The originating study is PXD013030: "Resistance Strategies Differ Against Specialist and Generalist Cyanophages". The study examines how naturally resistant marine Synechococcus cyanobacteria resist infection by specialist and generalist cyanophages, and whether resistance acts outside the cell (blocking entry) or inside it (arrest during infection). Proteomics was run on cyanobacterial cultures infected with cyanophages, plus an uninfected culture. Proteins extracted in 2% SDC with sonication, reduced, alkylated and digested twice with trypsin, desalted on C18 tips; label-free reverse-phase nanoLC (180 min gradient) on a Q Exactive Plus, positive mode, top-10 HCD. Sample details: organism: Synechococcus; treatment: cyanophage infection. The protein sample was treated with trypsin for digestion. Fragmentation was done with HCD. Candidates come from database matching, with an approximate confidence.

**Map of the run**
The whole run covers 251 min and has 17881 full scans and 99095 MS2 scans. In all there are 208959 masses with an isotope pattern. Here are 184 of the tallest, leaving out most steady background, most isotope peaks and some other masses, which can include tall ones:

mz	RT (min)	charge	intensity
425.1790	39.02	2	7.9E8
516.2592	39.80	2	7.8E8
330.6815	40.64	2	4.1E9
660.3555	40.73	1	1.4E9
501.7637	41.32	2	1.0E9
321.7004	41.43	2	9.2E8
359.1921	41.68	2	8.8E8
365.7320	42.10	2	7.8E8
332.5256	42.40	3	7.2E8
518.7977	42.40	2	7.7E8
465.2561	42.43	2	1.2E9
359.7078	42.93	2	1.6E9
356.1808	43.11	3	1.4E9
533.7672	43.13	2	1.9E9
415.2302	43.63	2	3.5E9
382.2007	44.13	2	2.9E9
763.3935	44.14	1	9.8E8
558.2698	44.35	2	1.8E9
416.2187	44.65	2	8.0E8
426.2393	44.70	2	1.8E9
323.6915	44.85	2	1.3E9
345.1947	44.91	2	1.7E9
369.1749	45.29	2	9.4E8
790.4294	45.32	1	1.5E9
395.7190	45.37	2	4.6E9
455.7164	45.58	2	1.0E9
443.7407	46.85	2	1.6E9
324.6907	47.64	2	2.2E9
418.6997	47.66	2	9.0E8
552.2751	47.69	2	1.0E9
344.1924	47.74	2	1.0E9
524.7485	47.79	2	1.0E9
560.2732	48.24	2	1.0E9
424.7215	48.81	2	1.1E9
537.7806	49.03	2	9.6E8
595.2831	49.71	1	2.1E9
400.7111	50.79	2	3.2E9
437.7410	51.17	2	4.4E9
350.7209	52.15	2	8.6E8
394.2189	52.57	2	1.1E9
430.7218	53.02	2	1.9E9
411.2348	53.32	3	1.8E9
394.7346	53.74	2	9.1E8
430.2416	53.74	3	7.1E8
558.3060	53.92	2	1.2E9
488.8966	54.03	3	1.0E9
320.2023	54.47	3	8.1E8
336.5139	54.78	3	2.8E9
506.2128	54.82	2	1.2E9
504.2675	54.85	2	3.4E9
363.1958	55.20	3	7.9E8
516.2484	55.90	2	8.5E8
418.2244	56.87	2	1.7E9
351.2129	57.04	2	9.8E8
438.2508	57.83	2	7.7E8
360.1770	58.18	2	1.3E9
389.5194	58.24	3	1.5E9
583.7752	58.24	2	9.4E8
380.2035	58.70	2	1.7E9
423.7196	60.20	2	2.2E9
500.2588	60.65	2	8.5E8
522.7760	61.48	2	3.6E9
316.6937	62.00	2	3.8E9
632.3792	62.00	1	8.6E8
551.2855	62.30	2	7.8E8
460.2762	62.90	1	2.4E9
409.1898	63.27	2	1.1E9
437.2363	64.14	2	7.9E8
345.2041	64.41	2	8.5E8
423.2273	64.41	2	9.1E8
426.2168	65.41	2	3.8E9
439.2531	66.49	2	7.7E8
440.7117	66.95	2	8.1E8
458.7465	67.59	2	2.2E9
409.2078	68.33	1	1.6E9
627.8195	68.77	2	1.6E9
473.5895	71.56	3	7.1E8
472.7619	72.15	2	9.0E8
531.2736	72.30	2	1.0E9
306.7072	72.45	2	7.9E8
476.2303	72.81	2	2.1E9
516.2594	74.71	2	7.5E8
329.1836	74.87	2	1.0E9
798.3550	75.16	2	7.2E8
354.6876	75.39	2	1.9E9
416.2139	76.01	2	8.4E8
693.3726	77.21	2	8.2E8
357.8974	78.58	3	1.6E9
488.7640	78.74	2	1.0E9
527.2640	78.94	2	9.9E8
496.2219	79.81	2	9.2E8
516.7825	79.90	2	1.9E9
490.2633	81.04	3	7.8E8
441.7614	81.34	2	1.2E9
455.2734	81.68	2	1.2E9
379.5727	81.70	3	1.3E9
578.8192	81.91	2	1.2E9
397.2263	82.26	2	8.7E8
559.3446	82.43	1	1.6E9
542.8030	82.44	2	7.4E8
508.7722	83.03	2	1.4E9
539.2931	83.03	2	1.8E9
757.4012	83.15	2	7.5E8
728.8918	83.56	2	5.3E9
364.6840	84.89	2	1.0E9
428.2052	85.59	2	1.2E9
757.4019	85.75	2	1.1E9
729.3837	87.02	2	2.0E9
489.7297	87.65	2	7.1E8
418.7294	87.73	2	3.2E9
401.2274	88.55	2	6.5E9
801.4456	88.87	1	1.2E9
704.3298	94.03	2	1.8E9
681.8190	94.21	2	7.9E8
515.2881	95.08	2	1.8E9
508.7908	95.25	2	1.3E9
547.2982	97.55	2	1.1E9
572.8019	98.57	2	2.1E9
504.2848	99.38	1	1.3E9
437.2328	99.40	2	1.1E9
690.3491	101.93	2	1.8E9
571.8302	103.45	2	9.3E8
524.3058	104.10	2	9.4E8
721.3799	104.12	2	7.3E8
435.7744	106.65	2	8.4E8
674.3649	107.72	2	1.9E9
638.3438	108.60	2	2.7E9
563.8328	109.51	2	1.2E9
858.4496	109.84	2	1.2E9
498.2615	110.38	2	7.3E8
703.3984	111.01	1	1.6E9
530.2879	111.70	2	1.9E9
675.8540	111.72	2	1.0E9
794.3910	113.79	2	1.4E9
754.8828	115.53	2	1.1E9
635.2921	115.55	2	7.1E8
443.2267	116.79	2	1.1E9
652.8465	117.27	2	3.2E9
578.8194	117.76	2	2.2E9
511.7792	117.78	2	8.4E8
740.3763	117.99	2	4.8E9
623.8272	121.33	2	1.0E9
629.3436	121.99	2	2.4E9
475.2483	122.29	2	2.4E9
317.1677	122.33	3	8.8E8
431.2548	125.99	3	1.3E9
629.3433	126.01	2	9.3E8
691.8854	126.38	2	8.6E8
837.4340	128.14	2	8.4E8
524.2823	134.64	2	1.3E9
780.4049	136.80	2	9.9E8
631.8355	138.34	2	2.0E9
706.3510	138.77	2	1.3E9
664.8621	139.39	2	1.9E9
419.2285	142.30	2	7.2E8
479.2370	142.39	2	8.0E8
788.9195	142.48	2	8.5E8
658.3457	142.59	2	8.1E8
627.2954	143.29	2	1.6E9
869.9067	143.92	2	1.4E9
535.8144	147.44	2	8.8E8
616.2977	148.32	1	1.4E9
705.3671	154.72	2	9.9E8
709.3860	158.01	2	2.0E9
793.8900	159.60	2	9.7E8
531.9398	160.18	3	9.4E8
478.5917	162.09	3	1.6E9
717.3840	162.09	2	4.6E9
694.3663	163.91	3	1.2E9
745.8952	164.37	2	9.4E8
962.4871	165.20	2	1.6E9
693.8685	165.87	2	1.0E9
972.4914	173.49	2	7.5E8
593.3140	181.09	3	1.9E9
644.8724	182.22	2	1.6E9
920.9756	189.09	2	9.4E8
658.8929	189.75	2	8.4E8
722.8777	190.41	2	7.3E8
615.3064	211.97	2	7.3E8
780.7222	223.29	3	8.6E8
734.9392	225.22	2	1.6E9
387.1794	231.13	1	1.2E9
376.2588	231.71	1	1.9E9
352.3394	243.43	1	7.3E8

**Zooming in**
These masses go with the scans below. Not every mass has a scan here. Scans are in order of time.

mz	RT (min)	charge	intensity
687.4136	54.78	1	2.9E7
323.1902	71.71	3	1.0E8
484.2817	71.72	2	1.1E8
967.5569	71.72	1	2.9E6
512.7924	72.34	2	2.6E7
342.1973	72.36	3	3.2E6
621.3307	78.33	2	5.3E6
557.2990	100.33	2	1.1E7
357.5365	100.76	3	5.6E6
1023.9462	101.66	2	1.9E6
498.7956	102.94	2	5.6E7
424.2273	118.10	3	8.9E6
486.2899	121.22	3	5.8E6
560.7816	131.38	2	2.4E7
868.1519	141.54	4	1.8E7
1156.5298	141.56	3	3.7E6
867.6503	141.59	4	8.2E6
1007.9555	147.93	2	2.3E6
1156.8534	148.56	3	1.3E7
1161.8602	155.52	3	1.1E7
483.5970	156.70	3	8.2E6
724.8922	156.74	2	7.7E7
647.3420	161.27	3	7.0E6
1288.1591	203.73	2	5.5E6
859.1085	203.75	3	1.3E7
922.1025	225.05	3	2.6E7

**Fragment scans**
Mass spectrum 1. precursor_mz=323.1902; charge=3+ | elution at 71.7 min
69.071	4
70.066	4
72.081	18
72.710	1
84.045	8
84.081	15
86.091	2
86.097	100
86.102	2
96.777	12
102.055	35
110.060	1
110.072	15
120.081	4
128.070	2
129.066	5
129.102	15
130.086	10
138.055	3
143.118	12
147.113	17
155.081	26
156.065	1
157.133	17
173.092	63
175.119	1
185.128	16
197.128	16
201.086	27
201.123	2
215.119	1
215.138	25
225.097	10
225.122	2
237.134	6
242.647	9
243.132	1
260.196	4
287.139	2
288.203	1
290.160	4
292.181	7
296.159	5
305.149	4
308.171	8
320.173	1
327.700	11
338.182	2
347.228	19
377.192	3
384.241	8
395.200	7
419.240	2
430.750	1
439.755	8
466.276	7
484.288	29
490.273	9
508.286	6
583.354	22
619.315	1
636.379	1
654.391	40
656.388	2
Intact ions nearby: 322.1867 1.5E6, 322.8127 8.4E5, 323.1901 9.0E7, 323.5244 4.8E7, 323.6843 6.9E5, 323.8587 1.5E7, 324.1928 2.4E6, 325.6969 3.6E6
Peak assignments: imm L/I (86.10), a2 (173.09), y6 (654.39), imm E (102.06), y4 (484.29), b2 (201.09), internal EI-CO (215.14), y5 (583.35), y3 (347.23), imm V (72.08), internal IA-CO (157.13), y1 (147.11), internal IA (185.13), imm K-NH3 (84.08), imm H (110.07), y1-H2O (129.10), y6++ (327.70), internal HS (225.10), y1-NH3 (130.09), y4++ (242.65), y7++ (384.24), y8-H2O++ (439.76), imm E-H2O (84.05), internal AVH (308.17), y4-H2O (466.28), internal AVHS (395.20), y5++ (292.18), internal VH (237.13), b3-H2O (296.16), y2 (260.20), internal SL (201.12), internal HSL (338.18), internal EI-H2O (225.12), y6-H2O (636.38), internal EI (243.13), internal HSL-H2O (320.17)
Possible peptides:
#1 AEIAVHSLK (prob. 99%)

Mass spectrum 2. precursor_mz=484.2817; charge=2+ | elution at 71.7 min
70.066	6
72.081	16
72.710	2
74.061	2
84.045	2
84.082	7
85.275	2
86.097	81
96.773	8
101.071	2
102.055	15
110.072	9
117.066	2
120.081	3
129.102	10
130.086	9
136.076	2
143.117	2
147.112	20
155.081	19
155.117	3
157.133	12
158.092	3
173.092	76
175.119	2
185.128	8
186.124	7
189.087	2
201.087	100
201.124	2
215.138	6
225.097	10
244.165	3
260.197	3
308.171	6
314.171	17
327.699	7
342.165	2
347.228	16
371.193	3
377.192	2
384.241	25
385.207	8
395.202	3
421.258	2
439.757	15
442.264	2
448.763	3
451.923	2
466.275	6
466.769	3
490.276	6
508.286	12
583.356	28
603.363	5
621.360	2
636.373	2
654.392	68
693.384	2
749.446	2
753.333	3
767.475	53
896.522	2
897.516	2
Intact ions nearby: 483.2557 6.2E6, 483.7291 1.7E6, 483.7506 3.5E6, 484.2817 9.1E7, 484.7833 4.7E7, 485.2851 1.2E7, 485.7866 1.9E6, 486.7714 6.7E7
Same neutral mass as scan 1, in a different charge state and at about the same time. Recurring here: scan 1's b2, y1, y2, y3, y5, y6, y6++ and y7++.
Peak assignments: b2 (201.09), imm L/I (86.10), a2 (173.09), y6 (654.39), y7 (767.48), y5 (583.36), y7++ (384.24), y1 (147.11), b3 (314.17), imm V (72.08), y3 (347.23), y8-H2O++ (439.76), imm E (102.06), internal IA-CO (157.13), y1-H2O (129.10), internal HS (225.10), y1-NH3 (130.09), imm H (110.07), internal IA (185.13), b4 (385.21), y6++ (327.70), imm K-NH3 (84.08), y4-H2O (466.28), internal AVH (308.17), y2 (260.20), y8++ (448.76), internal AVHS (395.20), imm E-H2O (84.05), internal IAVH (421.26), internal SL (201.12), y8 (896.52)
Possible peptides:
#1 AEIAVHSLK (prob. 99%)

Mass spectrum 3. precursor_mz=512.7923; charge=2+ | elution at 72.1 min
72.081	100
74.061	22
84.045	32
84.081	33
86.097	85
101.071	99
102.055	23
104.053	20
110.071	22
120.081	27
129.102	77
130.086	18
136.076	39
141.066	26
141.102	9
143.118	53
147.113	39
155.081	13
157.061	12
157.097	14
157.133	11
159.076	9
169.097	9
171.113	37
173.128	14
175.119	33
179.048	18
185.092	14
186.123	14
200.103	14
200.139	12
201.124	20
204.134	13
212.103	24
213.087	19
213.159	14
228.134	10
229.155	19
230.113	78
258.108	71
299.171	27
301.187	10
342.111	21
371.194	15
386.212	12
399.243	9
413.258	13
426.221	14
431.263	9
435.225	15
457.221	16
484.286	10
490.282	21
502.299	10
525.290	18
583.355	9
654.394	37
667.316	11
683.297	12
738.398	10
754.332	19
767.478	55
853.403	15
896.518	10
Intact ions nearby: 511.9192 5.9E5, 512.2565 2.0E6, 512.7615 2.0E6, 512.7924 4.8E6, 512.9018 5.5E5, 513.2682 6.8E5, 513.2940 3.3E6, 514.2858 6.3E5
Against scan 2, this peptide measures about 57.02 Da heavier. Shared peaks include that scan's y1, y5, y6, y7 and y8. Shifted by that mass: scan 2's b2 to 258.11, b3 to 371.19.
Peak assignments: imm V (72.08), a1 (101.07), imm L/I (86.10), a2 (230.11), y1-H2O (129.10), b2 (258.11), y7 (767.48), internal AV-CO (143.12), y1 (147.11), y6 (654.39), internal AV (171.11), imm K-NH3 (84.08), imm E-H2O (84.05), imm E (102.06), imm H (110.07), internal SL (201.12), y1-NH3 (130.09), b3 (371.19), internal SL-CO (173.13), y4 (484.29), y8 (896.52), y5 (583.36)
Possible peptides:
#1 (cam)-AEIAVHSLK (prob. 85%)

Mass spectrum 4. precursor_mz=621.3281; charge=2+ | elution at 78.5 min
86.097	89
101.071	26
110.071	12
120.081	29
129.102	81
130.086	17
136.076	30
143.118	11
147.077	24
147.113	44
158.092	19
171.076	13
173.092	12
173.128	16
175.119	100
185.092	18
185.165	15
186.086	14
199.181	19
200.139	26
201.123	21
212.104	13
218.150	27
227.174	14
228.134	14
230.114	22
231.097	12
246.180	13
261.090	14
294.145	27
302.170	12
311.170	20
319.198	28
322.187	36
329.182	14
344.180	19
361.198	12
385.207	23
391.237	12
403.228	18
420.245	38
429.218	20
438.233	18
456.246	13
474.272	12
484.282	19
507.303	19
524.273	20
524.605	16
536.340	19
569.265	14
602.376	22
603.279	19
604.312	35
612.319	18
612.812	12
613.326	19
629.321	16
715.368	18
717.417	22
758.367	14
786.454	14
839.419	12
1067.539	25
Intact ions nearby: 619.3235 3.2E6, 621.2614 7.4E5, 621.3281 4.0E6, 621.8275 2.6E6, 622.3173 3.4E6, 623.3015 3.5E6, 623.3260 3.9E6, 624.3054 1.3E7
Peak assignments: y1 (175.12), imm L/I (86.10), b9 (1067.54), b4 (484.28), b5 (613.33), y1-NH3 (158.09), precursor-H2O++ (612.32), y3 (403.23), y5 (629.32), a2 (185.17), y6 (758.37), precursor-NH3++ (612.81), b7 (839.42)
Possible peptides:
#1 VLRDEPELDR (prob. 90%)

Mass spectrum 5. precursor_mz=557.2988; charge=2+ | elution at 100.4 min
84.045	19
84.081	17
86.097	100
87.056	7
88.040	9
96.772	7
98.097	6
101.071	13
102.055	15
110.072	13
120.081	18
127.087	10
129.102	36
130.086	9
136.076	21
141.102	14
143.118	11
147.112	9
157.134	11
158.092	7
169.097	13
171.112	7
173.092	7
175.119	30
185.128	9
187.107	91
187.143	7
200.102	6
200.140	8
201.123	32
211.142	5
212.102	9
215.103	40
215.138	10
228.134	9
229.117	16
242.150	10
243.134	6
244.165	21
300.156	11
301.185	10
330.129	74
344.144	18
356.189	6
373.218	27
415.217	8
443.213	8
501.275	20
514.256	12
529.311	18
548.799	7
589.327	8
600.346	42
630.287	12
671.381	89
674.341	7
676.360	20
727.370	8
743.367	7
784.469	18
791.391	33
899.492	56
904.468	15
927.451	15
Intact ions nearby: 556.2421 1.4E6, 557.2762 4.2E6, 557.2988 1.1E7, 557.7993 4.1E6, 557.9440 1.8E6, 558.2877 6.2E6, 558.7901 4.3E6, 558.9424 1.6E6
Peak assignments: imm L/I (86.10), a2 (187.11), y6 (671.38), b3 (330.13), y8 (899.49), y5 (600.35), b2 (215.10), internal DI-CO (201.12), y1 (175.12), y3 (373.22), y4 (501.28), imm Q-NH3 (84.05), y7 (784.47), internal DI (229.12), imm Q (101.07), b5 (514.26), internal DIA (300.16), internal IA-CO (157.13), internal AV-CO (143.12), internal IA (185.13), internal VQ (228.13), a1 (88.04), a4 (415.22), internal VQ-CO (200.14), b4 (443.21), y1-NH3 (158.09), internal AV (171.11), y3-NH3 (356.19)
Possible peptides:
#1 DVDIAVQPTR (prob. 99%)

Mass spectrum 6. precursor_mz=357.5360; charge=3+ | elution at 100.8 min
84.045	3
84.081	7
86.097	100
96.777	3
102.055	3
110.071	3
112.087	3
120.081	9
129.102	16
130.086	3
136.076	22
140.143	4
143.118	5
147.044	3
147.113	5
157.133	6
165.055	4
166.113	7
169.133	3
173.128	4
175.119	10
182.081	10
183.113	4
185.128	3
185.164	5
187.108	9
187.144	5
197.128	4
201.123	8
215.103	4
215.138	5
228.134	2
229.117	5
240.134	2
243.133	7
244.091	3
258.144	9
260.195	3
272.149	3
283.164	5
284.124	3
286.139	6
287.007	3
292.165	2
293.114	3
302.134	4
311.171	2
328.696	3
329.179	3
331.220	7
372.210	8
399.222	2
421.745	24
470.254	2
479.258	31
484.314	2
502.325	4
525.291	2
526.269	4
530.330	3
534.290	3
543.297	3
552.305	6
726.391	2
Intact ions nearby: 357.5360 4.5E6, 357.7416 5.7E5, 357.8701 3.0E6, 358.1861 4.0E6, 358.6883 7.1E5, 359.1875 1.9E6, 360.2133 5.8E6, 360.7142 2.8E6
Peak assignments: imm L/I (86.10), y8++ (479.26), y7++ (421.75), y1 (175.12), internal VS (187.11), a2 (201.12), y6++ (372.21), y2 (331.22), y2++ (166.11), b2 (229.12), y4-NH3 (526.27), internal DV (215.10), internal DVS (302.13), imm R-NH3 (112.09), y4 (543.30), internal DVS-H2O (284.12), y5++ (328.70), y4++ (272.15), y4-H2O (525.29), y6-NH3 (726.39), y8-H2O++ (470.25)
Possible peptides:
#1 IDVSLPDRR (prob. 99%)

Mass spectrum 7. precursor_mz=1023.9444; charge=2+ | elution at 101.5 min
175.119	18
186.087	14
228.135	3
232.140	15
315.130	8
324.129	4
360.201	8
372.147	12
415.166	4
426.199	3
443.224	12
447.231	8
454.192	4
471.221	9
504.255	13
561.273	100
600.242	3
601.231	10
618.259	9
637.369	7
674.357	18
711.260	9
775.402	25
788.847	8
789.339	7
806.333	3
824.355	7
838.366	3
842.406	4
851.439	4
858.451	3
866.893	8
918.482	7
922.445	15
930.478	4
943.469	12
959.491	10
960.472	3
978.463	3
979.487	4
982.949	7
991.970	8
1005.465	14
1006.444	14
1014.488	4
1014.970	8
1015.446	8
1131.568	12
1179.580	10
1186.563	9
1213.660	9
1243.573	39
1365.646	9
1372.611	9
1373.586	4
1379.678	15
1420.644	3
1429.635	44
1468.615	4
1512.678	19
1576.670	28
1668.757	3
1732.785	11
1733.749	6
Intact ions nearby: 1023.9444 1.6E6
Peak assignments: y6 (561.27), y14 (1429.64), y12 (1243.57), y15 (1576.67), y8 (775.40), y15-CH4SO (1512.68), y1 (175.12), y7 (674.36), y2 (232.14), y9 (922.45), y10-H2O (1005.47), b2 (186.09), y10-NH3 (1006.44), y5 (504.26), b4 (372.15), a5 (443.22), y17 (1732.79), y10-CH4SO (959.49), b6-NH3 (601.23), y12-CH4SO (1179.58), y11 (1186.56), b5 (471.22), y14-CH4SO (1365.65), b6 (618.26), y13 (1372.61), y17++ (866.89), b3 (315.13), y3 (360.20), y15++ (788.85), precursor-NH3++ (1015.45), y4 (447.23), b14-H2O (1468.62), b5-NH3 (454.19), b6-H2O (600.24), internal IGG (228.14), y16++ (838.37), y17-CH4SO (1668.76)
Possible peptides:
#1 NAEGVM(ox)GEGYTM(ox)TIGGSQGR (prob. 99%)

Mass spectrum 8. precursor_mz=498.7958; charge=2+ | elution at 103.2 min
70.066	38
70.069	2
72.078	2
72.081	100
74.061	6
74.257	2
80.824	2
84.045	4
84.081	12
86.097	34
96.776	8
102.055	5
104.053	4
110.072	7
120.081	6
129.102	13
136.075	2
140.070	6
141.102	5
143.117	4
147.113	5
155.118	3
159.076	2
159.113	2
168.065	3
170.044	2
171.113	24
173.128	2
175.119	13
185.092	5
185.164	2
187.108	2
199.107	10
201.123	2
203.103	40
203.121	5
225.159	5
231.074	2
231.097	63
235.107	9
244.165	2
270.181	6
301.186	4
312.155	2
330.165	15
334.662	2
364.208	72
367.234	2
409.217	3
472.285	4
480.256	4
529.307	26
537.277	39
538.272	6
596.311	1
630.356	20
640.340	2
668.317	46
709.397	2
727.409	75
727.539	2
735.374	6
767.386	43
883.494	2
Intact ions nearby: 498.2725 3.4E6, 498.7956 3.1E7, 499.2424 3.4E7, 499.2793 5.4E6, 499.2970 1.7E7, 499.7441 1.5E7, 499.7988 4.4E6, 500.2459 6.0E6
Peak assignments: imm V (72.08), y7 (727.41), y7++ (364.21), imm P (70.07), imm L/I (86.10), y5 (529.31), b2 (171.11), y6 (630.36), y1 (175.12), internal PT (199.11), b3 (270.18), imm T (74.06), a2 (143.12), y4 (472.29), internal TG (159.08), internal TV (201.12), y7-H2O (709.40), y9 (883.49), b4 (367.23), internal TV-CO (173.13)
Possible peptides:
#1 LGVPTGPTVR (prob. 99%)

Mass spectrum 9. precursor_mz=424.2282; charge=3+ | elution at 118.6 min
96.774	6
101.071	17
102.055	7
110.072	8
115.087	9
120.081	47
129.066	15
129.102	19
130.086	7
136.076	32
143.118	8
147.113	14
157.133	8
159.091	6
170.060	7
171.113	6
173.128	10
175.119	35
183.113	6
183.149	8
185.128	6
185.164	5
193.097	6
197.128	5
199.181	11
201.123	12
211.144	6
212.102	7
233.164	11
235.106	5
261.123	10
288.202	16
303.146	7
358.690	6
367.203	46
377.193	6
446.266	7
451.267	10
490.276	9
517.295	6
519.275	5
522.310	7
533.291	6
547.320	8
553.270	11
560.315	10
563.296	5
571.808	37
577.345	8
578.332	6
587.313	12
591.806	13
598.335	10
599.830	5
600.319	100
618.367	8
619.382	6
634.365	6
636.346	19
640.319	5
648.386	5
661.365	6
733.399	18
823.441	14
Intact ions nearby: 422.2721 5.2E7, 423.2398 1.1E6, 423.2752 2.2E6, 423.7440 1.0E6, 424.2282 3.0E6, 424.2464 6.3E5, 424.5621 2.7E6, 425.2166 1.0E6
Peak assignments: y9++ (600.32), imm F (120.08), y8++ (571.81), y1 (175.12), imm Y (136.08), a2 (101.07), y2 (288.20), b2 (129.07), y6 (823.44), y9-NH3++ (591.81), y4 (598.34), y3 (451.27), y7++ (490.28), internal GYR (377.19), y8-NH3++ (563.30)
Possible peptides:
#1 AGYRPQFYIR (prob. 99%)

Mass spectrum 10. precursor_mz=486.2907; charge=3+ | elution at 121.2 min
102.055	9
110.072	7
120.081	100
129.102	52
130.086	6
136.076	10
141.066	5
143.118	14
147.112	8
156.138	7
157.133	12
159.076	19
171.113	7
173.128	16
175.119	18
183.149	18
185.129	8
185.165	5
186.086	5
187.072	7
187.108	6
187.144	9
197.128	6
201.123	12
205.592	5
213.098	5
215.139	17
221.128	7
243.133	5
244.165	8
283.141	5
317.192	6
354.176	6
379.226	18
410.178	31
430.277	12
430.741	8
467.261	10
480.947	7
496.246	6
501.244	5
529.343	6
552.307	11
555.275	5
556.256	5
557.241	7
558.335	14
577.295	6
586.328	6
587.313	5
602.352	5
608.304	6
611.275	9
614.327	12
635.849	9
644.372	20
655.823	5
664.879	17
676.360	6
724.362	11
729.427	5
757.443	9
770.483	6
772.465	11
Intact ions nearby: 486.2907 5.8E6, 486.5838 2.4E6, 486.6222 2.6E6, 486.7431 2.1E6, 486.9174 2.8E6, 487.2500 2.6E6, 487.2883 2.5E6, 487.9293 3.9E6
Peak assignments: y6 (644.37), y1 (175.12), y12++ (664.88), y4 (430.28), y7 (772.47), imm E (102.06), y5 (529.34), y3 (317.19), b5-NH3 (555.28)
Possible peptides:
#1 KSLNEIKDVLAAR (prob. 90%)

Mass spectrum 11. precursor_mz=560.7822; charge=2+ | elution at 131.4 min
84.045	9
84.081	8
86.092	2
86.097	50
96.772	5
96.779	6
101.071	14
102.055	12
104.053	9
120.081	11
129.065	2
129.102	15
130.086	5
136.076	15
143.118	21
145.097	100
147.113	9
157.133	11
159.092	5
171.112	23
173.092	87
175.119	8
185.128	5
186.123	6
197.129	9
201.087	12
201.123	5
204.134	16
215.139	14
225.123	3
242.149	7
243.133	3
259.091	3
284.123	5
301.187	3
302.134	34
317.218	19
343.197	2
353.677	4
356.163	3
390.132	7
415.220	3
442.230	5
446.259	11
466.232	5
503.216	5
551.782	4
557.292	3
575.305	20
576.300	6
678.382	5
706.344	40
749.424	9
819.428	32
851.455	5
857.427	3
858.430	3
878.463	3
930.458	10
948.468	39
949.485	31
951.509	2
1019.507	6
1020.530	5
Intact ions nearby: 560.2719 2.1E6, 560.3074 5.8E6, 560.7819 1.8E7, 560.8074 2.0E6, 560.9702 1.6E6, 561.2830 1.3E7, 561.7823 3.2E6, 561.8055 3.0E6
Peak assignments: a2 (145.10), b2 (173.09), imm L/I (86.10), y6 (706.34), y8 (948.47), b3 (302.13), y7 (819.43), y5 (575.31), y3 (317.22), y2 (204.13), y1-H2O (129.10), internal EL-CO (215.14), imm E (102.06), internal AE (201.09), y4 (446.26), y8-H2O (930.46), imm E-H2O (84.05), imm M (104.05), y1 (147.11), imm K-NH3 (84.08), internal MEE (390.13), y9 (1019.51), y2-H2O (186.12), b3-H2O (284.12), internal ELME (503.22), y1-NH3 (130.09), y6++ (353.68), y5-H2O (557.29), internal EL-H2O (225.12), internal EL (243.13), b4 (415.22), internal EE (259.09)
Possible peptides:
#1 TAELMEELGK (prob. 99%)
Likely interfering peptide: VAAEAVLSMTK [z=2] - b2 (171.11), b3 (242.15), b5 (442.23), y4 (466.23), y6 (678.38), y7 (749.42), y8 (878.46)

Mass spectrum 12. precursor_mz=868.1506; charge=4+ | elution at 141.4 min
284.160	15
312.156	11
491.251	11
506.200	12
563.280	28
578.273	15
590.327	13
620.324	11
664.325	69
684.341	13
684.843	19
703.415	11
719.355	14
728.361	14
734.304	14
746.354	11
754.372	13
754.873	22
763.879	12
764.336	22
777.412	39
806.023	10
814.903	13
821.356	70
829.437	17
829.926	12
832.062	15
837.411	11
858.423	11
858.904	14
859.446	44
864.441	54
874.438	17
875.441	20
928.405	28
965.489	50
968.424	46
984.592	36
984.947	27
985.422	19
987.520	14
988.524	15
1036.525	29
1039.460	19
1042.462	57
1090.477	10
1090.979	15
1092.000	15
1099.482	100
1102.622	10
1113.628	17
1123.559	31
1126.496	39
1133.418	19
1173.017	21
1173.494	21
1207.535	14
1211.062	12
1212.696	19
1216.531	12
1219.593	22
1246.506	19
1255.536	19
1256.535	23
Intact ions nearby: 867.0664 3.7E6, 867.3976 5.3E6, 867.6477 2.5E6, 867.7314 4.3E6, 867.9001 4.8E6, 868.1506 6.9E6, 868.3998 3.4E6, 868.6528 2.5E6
Peak assignments: b20++ (1099.48), y6 (664.33), b19++ (1042.46), y8 (864.44), y9 (965.49), y7 (777.41), y11 (1123.56), y10 (1036.53), b17++ (928.41), y5 (563.28), b18++ (984.95), b21++ (1173.02), b20-NH3++ (1090.98), b22-H2O++ (1207.54), b22++ (1216.53), b20-H2O++ (1090.48)
Possible peptides:
#1 DTGNSVQLEDRHTDATDIDNFSATSITNNSTK with an M+2 precursor (prob. 90%)

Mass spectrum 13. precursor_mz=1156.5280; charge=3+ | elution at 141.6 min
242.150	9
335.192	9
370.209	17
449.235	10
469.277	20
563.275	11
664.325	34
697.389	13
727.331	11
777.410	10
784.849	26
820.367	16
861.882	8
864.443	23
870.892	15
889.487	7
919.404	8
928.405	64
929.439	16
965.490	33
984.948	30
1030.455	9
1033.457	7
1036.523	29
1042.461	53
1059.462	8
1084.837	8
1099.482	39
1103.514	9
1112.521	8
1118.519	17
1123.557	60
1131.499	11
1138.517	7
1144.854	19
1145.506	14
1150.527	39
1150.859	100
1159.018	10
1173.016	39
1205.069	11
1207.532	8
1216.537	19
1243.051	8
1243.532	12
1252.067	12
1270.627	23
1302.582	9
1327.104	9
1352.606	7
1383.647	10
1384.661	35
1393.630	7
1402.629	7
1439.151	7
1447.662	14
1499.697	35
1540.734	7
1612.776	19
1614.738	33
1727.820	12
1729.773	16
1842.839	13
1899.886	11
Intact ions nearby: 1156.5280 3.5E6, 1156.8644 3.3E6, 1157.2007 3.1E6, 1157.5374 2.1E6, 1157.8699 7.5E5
Peak assignments: precursor-NH3+++ (1150.86), b17++ (928.41), y11 (1123.56), b19++ (1042.46), b21++ (1173.02), b20++ (1099.48), precursor-H2O+++ (1150.53), y13 (1384.66), y14 (1499.70), y6 (664.33), y9 (965.49), b18++ (984.95), y10 (1036.52), b14++ (784.85), y12 (1270.63), y8 (864.44), b22++ (1216.54), y15 (1612.78), b15++ (820.37), b16++ (870.89), y26++ (1447.66), b23++ (1252.07), y16 (1727.82), b23-NH3++ (1243.53), y5 (563.28), y18 (1899.89), y22++ (1205.07), b13++ (727.33), y4 (449.24), y7 (777.41), y25++ (1383.65), internal QL (242.15), b24++ (1302.58), y24++ (1327.10), y3 (335.19), b16-H2O++ (861.88), b10 (1059.46), b23-H2O++ (1243.05), b22-H2O++ (1207.53), b17-H2O++ (919.40), y26-NH3++ (1439.15), b19-H2O++ (1033.46), b12 (1352.61), b26-H2O++ (1393.63), b26++ (1402.63), y28++ (1540.73)
Possible peptides:
#1 DTGNSVQLEDRHTDATDIDNFSATSITNNSTK (prob. 99%)

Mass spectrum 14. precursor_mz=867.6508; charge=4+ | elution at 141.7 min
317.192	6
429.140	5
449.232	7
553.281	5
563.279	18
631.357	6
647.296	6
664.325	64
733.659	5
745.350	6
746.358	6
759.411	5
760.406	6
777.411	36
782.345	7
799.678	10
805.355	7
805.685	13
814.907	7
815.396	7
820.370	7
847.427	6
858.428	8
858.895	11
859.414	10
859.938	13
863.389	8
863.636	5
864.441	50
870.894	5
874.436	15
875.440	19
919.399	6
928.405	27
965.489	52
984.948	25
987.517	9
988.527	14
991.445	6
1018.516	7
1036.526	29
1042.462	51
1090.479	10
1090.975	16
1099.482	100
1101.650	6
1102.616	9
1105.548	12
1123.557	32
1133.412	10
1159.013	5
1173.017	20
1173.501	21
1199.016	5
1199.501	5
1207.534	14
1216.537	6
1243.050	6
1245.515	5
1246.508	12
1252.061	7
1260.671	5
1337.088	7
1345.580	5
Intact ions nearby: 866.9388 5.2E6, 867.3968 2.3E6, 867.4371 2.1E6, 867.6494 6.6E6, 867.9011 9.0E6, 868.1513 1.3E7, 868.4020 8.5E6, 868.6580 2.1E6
Same neutral mass as scan 13, at another charge and at about the same time. The peaks in common include that scan's y4, y5, y6, y7, y8, y9, y10 and y11.
Peak assignments: b20++ (1099.48), y6 (664.33), y9 (965.49), b19++ (1042.46), y8 (864.44), y7 (777.41), y11 (1123.56), y10 (1036.53), b17++ (928.41), b18++ (984.95), b21++ (1173.02), y5 (563.28), b20-NH3++ (1090.98), b22-H2O++ (1207.53), y11-H2O (1105.55), b20-H2O++ (1090.48), precursor-NH3++++ (863.39), b25-H2O++ (1337.09), b23++ (1252.06), b15++ (820.37), b21+++ (782.35), y10-H2O (1018.52), y4 (449.23), b8 (815.40), b22++ (1216.54), b23-H2O++ (1243.05), y6-NH3 (647.30), b17-H2O++ (919.40), b16++ (870.89), y11-H2O++ (553.28), precursor-NH3++++ isotope (863.64)
Possible peptides:
#1 DTGNSVQLEDRHTDATDIDNFSATSITNNSTK (prob. 90%)

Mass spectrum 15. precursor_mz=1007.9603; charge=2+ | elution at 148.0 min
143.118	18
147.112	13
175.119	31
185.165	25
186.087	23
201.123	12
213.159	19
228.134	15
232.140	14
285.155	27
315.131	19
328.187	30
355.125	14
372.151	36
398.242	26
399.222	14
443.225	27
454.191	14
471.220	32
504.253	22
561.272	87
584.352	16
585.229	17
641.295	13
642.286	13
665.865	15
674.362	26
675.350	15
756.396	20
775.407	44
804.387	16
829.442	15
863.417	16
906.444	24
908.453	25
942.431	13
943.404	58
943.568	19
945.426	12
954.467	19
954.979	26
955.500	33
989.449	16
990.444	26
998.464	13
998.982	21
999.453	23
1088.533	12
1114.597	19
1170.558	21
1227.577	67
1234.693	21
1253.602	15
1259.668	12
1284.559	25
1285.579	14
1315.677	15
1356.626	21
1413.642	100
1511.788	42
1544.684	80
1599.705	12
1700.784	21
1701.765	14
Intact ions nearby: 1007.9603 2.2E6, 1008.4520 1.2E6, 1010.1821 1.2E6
Relative to scan 7, the neutral mass is about 31.97 Da lighter. The peaks in common include that scan's b4, b5, y1, y2, y5, y6, y7 and y8. Shifted by that mass: that scan's y15 to 1544.68, y17 to 1700.78.
Peak assignments: y14 (1413.64), y6 (561.27), y15 (1544.68), y12 (1227.58), y8 (775.41), b4 (372.15), b5 (471.22), y1 (175.12), a5 (443.23), y7 (674.36), y9 (906.44), b2 (186.09), y5 (504.25), y11 (1170.56), y17 (1700.78), y13 (1356.63), b3 (315.13), b6-NH3 (585.23), internal IGG (228.13), b5-NH3 (454.19), y2 (232.14), b4-NH3 (355.13)
Possible peptides:
#1 NAEGVMGEGYTMTIGGSQGR (prob. 90%)

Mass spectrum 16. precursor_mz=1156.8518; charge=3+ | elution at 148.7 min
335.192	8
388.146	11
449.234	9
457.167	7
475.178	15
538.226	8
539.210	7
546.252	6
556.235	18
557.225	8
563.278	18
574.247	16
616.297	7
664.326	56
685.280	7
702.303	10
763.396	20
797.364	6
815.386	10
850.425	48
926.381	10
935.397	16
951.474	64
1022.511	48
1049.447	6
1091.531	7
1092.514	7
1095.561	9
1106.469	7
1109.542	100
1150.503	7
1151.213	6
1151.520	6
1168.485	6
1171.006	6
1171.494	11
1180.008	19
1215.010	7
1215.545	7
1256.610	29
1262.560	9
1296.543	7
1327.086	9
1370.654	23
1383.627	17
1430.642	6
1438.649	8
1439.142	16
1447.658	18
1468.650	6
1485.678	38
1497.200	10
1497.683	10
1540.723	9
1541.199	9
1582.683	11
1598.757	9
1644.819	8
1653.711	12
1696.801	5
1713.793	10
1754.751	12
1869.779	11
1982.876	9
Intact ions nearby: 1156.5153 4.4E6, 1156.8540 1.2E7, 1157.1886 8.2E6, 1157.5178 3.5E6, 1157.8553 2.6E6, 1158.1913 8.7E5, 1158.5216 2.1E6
Peak assignments: y6 (664.33), b6-H2O (556.24), y26++ (1447.66), y5 (563.28), y25++ (1383.63), y26-NH3++ (1439.14), b6 (574.25), b5 (475.18), b4 (388.15), y27++ (1497.20), b8 (815.39), b7 (702.30), y24++ (1327.09), y23++ (1262.56), y28++ (1540.72), y4 (449.23), b6-NH3 (557.23), y26-H2O++ (1438.65), y3 (335.19), b7-NH3 (685.28), b11 (1215.55), b5-H2O (457.17), b8-H2O (797.36), y5-NH3 (546.25)
Possible peptides:
#1 DTGNSVQLEDRHTDATDIDNFSATSITNNSTK with an M+1 precursor (prob. 90%)

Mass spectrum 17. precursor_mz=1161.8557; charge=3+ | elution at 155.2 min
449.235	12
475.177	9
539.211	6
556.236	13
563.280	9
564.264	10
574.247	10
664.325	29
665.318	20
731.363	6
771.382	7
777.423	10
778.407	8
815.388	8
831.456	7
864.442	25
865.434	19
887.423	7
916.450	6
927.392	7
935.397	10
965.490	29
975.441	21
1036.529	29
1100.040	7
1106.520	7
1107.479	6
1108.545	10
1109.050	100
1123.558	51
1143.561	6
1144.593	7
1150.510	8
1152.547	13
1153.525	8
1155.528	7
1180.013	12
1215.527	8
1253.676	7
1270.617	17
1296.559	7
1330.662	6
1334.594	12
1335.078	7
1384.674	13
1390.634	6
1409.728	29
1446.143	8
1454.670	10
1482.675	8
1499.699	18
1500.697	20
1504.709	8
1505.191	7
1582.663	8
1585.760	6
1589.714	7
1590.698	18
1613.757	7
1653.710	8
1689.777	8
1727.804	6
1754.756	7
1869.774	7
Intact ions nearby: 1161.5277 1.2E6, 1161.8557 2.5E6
Peak assignments: y11 (1123.56), y6 (664.33), y9 (965.49), y10 (1036.53), y8 (864.44), y14 isotope (1500.70), y14 (1499.70), y12 (1270.62), y13 (1384.67), b6-H2O (556.24), y4 (449.24), b6 (574.25), b5 (475.18), y5 (563.28), b22-H2O++ (1215.53), y14-NH3 (1482.68), b8 (815.39), y11-NH3 (1106.52), y27++ (1505.19), y16 (1727.80), b20++ (1107.48)
Possible peptides:
#1 DTGNSVQLEDRH(ox)TDATDIDNFSATSITNNSTK (prob. 35%)

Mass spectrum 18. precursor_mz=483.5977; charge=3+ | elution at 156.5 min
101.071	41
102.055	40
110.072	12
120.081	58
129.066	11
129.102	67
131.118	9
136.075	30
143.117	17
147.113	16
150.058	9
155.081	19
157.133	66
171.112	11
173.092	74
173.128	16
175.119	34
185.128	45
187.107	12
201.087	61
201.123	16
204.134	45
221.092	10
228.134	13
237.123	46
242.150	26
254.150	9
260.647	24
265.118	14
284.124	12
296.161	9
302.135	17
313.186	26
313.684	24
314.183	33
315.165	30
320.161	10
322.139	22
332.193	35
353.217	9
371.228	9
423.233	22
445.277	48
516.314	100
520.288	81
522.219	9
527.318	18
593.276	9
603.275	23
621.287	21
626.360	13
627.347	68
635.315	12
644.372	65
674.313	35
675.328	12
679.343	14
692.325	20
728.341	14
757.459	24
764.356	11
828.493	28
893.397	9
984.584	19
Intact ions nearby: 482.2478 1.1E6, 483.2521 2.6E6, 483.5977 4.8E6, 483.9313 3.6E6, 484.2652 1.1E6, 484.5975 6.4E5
Peak assignments: y5 (516.31), a2 (173.09), y6-NH3 (627.35), y1-H2O (129.10), internal AL-CO (157.13), y6 (644.37), b2 (201.09), y4 (445.28), internal TY-CO (237.12), internal AL (185.13), y2 (204.13), imm Q (101.07), imm E (102.06), b7-H2O (674.31), y3 (332.19), y3-H2O (314.18), y3-NH3 (315.17), imm Y (136.08), y8 (828.49), internal ALQ (313.19), internal LQ (242.15), y7 (757.46), b6-H2O (603.28), internal TYG (322.14), b6 (621.29), b7 (692.33), y10 (984.58), b3 (302.14), internal VA-CO (143.12), y1 (147.11), internal TY (265.12), internal GVA (228.13), y2-NH3 (187.11), b3-H2O (284.12), internal VA (171.11), internal YGV (320.16), internal YG (221.09), b5 (522.22)
Possible peptides:
#1 AETYGVALQALQGK (prob. 99%)

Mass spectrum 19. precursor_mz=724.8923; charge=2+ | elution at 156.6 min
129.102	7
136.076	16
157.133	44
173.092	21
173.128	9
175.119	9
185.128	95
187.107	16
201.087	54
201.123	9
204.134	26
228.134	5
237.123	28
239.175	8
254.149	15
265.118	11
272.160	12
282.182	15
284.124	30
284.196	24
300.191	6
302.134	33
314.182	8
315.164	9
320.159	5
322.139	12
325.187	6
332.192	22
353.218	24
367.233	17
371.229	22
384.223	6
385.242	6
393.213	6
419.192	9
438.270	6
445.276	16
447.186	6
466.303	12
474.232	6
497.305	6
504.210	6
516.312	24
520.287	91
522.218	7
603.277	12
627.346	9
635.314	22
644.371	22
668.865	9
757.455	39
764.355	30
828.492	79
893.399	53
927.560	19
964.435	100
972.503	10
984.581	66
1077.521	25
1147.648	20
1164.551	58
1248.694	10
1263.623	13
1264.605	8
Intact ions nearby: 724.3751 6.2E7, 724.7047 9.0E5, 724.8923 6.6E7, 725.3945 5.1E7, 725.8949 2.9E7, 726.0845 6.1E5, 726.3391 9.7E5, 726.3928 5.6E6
Same neutral mass as scan 18, in a different charge state and at about the same time. Shared peaks include that scan's y2, y3, y4, y5, y6, y7, y8 and y10.
Peak assignments: y8 (828.49), y10 (984.58), b2 (201.09), y7 (757.46), b3 (302.13), b3-H2O (284.12), y2 (204.13), y5 (516.31), internal VAL (284.20), y3 (332.19), y6 (644.37), a2 (173.09), y11 (1147.65), y9 (927.56), y2-NH3 (187.11), imm Y (136.08), y4 (445.28), internal TYG (322.14), b6-H2O (603.28), y12 (1248.69), y6-NH3 (627.35), y3-NH3 (315.16), y3-H2O (314.18), b5 (522.22), y1-H2O (129.10), internal ALQA (384.22), b4-H2O (447.19), b5-H2O (504.21), internal GVA (228.13), internal YGV (320.16)
Possible peptides:
#1 AETYGVALQALQGK (prob. 99%)

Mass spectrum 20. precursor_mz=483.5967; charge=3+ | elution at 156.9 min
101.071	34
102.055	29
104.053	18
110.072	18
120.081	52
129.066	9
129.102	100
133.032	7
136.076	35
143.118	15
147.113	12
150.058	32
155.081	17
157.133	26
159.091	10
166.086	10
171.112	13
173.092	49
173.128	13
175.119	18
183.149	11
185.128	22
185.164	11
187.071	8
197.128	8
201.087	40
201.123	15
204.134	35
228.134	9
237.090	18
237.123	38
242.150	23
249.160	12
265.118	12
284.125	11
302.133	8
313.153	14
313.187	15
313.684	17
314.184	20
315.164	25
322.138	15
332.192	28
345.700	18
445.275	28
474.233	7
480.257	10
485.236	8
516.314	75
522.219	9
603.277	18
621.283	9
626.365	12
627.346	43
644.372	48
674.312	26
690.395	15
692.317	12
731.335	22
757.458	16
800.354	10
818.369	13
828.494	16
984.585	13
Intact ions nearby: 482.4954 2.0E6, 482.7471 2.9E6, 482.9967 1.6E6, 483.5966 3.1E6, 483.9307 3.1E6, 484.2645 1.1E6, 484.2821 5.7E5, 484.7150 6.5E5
Same neutral mass as scan 19, at another charge and at about the same time. The peaks in common include scan 19's y2, y3, y4, y5, y6, y7, y8 and y10.
Peak assignments: y1-H2O (129.10), y5 (516.31), a2 (173.09), y6 (644.37), y6-NH3 (627.35), b2 (201.09), internal TY-CO (237.12), imm Y (136.08), y2 (204.13), imm Q (101.07), imm E (102.06), y4 (445.28), y3 (332.19), internal AL-CO (157.13), b7-H2O (674.31), y3-NH3 (315.16), internal LQ (242.15), internal AL (185.13), y3-H2O (314.18), b6-H2O (603.28), y7 (757.46), y8 (828.49), internal VA-CO (143.12), internal TYG (322.14), internal ALQ (313.19), y10 (984.59), internal VA (171.11), b7 (692.32), y1 (147.11), internal TY (265.12), b3-H2O (284.13), b6 (621.28), internal GVA (228.13), b5 (522.22), b3 (302.13)
Possible peptides:
#1 AETYGVALQALQGK (prob. 99%)

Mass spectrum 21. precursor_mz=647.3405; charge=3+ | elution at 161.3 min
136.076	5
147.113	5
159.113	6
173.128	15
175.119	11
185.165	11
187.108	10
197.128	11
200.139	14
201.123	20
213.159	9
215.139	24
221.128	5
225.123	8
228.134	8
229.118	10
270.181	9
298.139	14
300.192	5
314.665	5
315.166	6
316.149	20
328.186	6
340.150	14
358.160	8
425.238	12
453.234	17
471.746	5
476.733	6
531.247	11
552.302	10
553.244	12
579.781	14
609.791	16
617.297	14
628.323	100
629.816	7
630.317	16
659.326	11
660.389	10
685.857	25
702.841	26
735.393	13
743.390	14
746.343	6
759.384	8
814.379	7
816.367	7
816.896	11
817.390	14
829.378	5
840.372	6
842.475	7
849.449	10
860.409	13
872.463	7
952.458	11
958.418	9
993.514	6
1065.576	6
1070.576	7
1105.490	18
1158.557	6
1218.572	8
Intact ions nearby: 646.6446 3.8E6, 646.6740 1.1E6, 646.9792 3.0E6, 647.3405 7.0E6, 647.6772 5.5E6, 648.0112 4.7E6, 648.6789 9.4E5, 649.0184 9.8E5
Peak assignments: y5 (628.32), y12++ (685.86), a2 (215.14), internal VSE (316.15), b4-H2O (453.23), y10++ (579.78), internal VSE-H2O (298.14), b3-H2O (340.15), y13++ (735.39), y1 (175.12), b5-H2O (552.30), y15++ (849.45), b3 (358.16), b2-H2O (225.12), y7 (814.38), internal DLV (328.19), internal KAD (315.17), y10 (1158.56), y8++ (471.75), internal LVS (300.19), y5++ (314.67)
Possible peptides:
#1 ELDLVLVSEKADPPVC(cam)R (prob. 99%)

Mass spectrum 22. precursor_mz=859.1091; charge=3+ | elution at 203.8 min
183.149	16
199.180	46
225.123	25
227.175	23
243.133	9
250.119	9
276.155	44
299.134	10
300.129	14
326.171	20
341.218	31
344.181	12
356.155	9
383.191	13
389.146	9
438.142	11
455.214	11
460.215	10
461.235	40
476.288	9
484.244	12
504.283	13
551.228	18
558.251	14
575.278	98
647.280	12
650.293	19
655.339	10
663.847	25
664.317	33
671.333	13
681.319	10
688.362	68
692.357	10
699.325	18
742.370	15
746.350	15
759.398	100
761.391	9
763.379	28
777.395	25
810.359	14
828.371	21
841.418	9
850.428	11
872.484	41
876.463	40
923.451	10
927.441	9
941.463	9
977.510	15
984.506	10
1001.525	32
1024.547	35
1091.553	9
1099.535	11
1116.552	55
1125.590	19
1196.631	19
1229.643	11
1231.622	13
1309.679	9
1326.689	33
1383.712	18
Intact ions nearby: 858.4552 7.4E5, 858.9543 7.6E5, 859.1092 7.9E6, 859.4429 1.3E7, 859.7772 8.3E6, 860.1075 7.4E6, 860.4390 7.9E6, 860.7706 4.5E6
Peak assignments: y7 (759.40), y5 (575.28), y6 (688.36), y10 (1116.55), a2 (199.18), y2 (276.16), y8 (872.48), b7 (876.46), y4 (461.24), y12 (1326.69), b5 (664.32), y9 (1001.53), b3 (341.22), b6 (777.40), y12++ (663.85), internal EL-H2O (225.12), b2 (227.18), internal PLD (326.17), internal INYC(cam) (551.23), y13 (1383.71), b8 (977.51), y7-NH3 (742.37), y5-NH3 (558.25), internal NGQ (300.13), y6-NH3 (671.33), internal GPLD (383.19), b4 (504.28), y23++ (1231.62), b5-NH3 (647.28), y11 (1229.64), internal NYC(cam) (438.14), y17++ (850.43), internal PLDE (455.21), y10-NH3 (1099.54), y12-NH3++ (655.34), y9-NH3 (984.51), y13++ (692.36), y17-H2O++ (841.42), internal EL (243.13), b10 (1091.55), a4 (476.29)
Possible peptides:
#1 LINYC(cam)LVTGGTGPLDELAINGQKE (prob. 99%)

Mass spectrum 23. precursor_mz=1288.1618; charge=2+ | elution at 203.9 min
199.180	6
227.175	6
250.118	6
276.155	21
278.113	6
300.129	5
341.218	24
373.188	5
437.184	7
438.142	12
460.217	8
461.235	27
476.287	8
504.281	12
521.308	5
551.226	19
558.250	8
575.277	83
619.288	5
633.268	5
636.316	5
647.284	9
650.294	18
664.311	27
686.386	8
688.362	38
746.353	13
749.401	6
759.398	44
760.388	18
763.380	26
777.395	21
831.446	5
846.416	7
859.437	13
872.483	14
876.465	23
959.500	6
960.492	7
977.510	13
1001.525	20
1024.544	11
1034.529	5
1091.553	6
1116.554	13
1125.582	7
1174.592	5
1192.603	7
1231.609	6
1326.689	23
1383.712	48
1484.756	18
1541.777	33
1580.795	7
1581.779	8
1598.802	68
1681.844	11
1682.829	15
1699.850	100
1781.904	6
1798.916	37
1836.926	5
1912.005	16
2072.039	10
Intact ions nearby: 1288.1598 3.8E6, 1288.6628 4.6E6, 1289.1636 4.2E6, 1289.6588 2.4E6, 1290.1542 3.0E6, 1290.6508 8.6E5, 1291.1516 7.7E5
Same neutral mass as scan 22, in a different charge state and at about the same time. The peaks in common include that scan's y6, y7, y8, y9, y10, y12, y13 and y23++.
Peak assignments: y17 (1699.85), y5 (575.28), y16 (1598.80), y13 (1383.71), y7 (759.40), y6 (688.36), y18 (1798.92), y15 (1541.78), b5 (664.31), y4 (461.24), b3 (341.22), y12 (1326.69), b7 (876.47), b6 (777.40), y2 (276.16), y9 (1001.53), internal INYC(cam) (551.23), y14 (1484.76), y19 (1912.01), y17-NH3 (1682.83), y8 (872.48), b7-NH3 (859.44), b8 (977.51), y10 (1116.55), internal NYC(cam) (438.14), b4 (504.28), y17-H2O (1681.84), y20 (2072.04), b5-NH3 (647.28), y16-NH3 (1581.78), y5-NH3 (558.25), a4 (476.29), b11 (1192.60), b8-NH3 (960.49), internal YC(cam)L (437.18), y16-H2O (1580.80), b2 (227.18), y18-NH3 (1781.90), a6 (749.40), b8-H2O (959.50), internal NY (278.11), internal NY-CO (250.12), b10 (1091.55), y23++ (1231.61), a2 (199.18), b9 (1034.53), b11-H2O (1174.59), a5 (636.32), internal C(cam)LV (373.19), internal NGQ (300.13)
Possible peptides:
#1 LINYC(cam)LVTGGTGPLDELAINGQKE (prob. 99%)

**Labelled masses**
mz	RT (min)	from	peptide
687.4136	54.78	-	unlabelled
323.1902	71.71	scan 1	AEIAVHSLK
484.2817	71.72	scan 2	AEIAVHSLK
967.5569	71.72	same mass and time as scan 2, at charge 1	AEIAVHSLK
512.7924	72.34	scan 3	(cam)-AEIAVHSLK
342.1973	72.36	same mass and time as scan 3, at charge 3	(cam)-AEIAVHSLK
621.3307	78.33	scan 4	VLRDEPELDR
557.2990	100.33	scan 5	DVDIAVQPTR
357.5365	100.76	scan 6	IDVSLPDRR
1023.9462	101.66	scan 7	NAEGVM(ox)GEGYTM(ox)TIGGSQGR
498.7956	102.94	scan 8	LGVPTGPTVR
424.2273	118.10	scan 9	AGYRPQFYIR
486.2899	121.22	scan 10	KSLNEIKDVLAAR
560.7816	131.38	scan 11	TAELMEELGK
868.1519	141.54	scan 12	DTGNSVQLEDRHTDATDIDNFSATSITNNSTK with an M+2 precursor
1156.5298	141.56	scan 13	DTGNSVQLEDRHTDATDIDNFSATSITNNSTK
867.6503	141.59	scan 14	DTGNSVQLEDRHTDATDIDNFSATSITNNSTK
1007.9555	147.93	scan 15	NAEGVMGEGYTMTIGGSQGR
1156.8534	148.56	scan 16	DTGNSVQLEDRHTDATDIDNFSATSITNNSTK with an M+1 precursor
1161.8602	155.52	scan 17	DTGNSVQLEDRH(ox)TDATDIDNFSATSITNNSTK (only a guess)
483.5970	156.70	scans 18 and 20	AETYGVALQALQGK
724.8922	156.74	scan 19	AETYGVALQALQGK
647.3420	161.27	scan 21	ELDLVLVSEKADPPVC(cam)R
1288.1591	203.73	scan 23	LINYC(cam)LVTGGTGPLDELAINGQKE
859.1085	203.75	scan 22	LINYC(cam)LVTGGTGPLDELAINGQKE
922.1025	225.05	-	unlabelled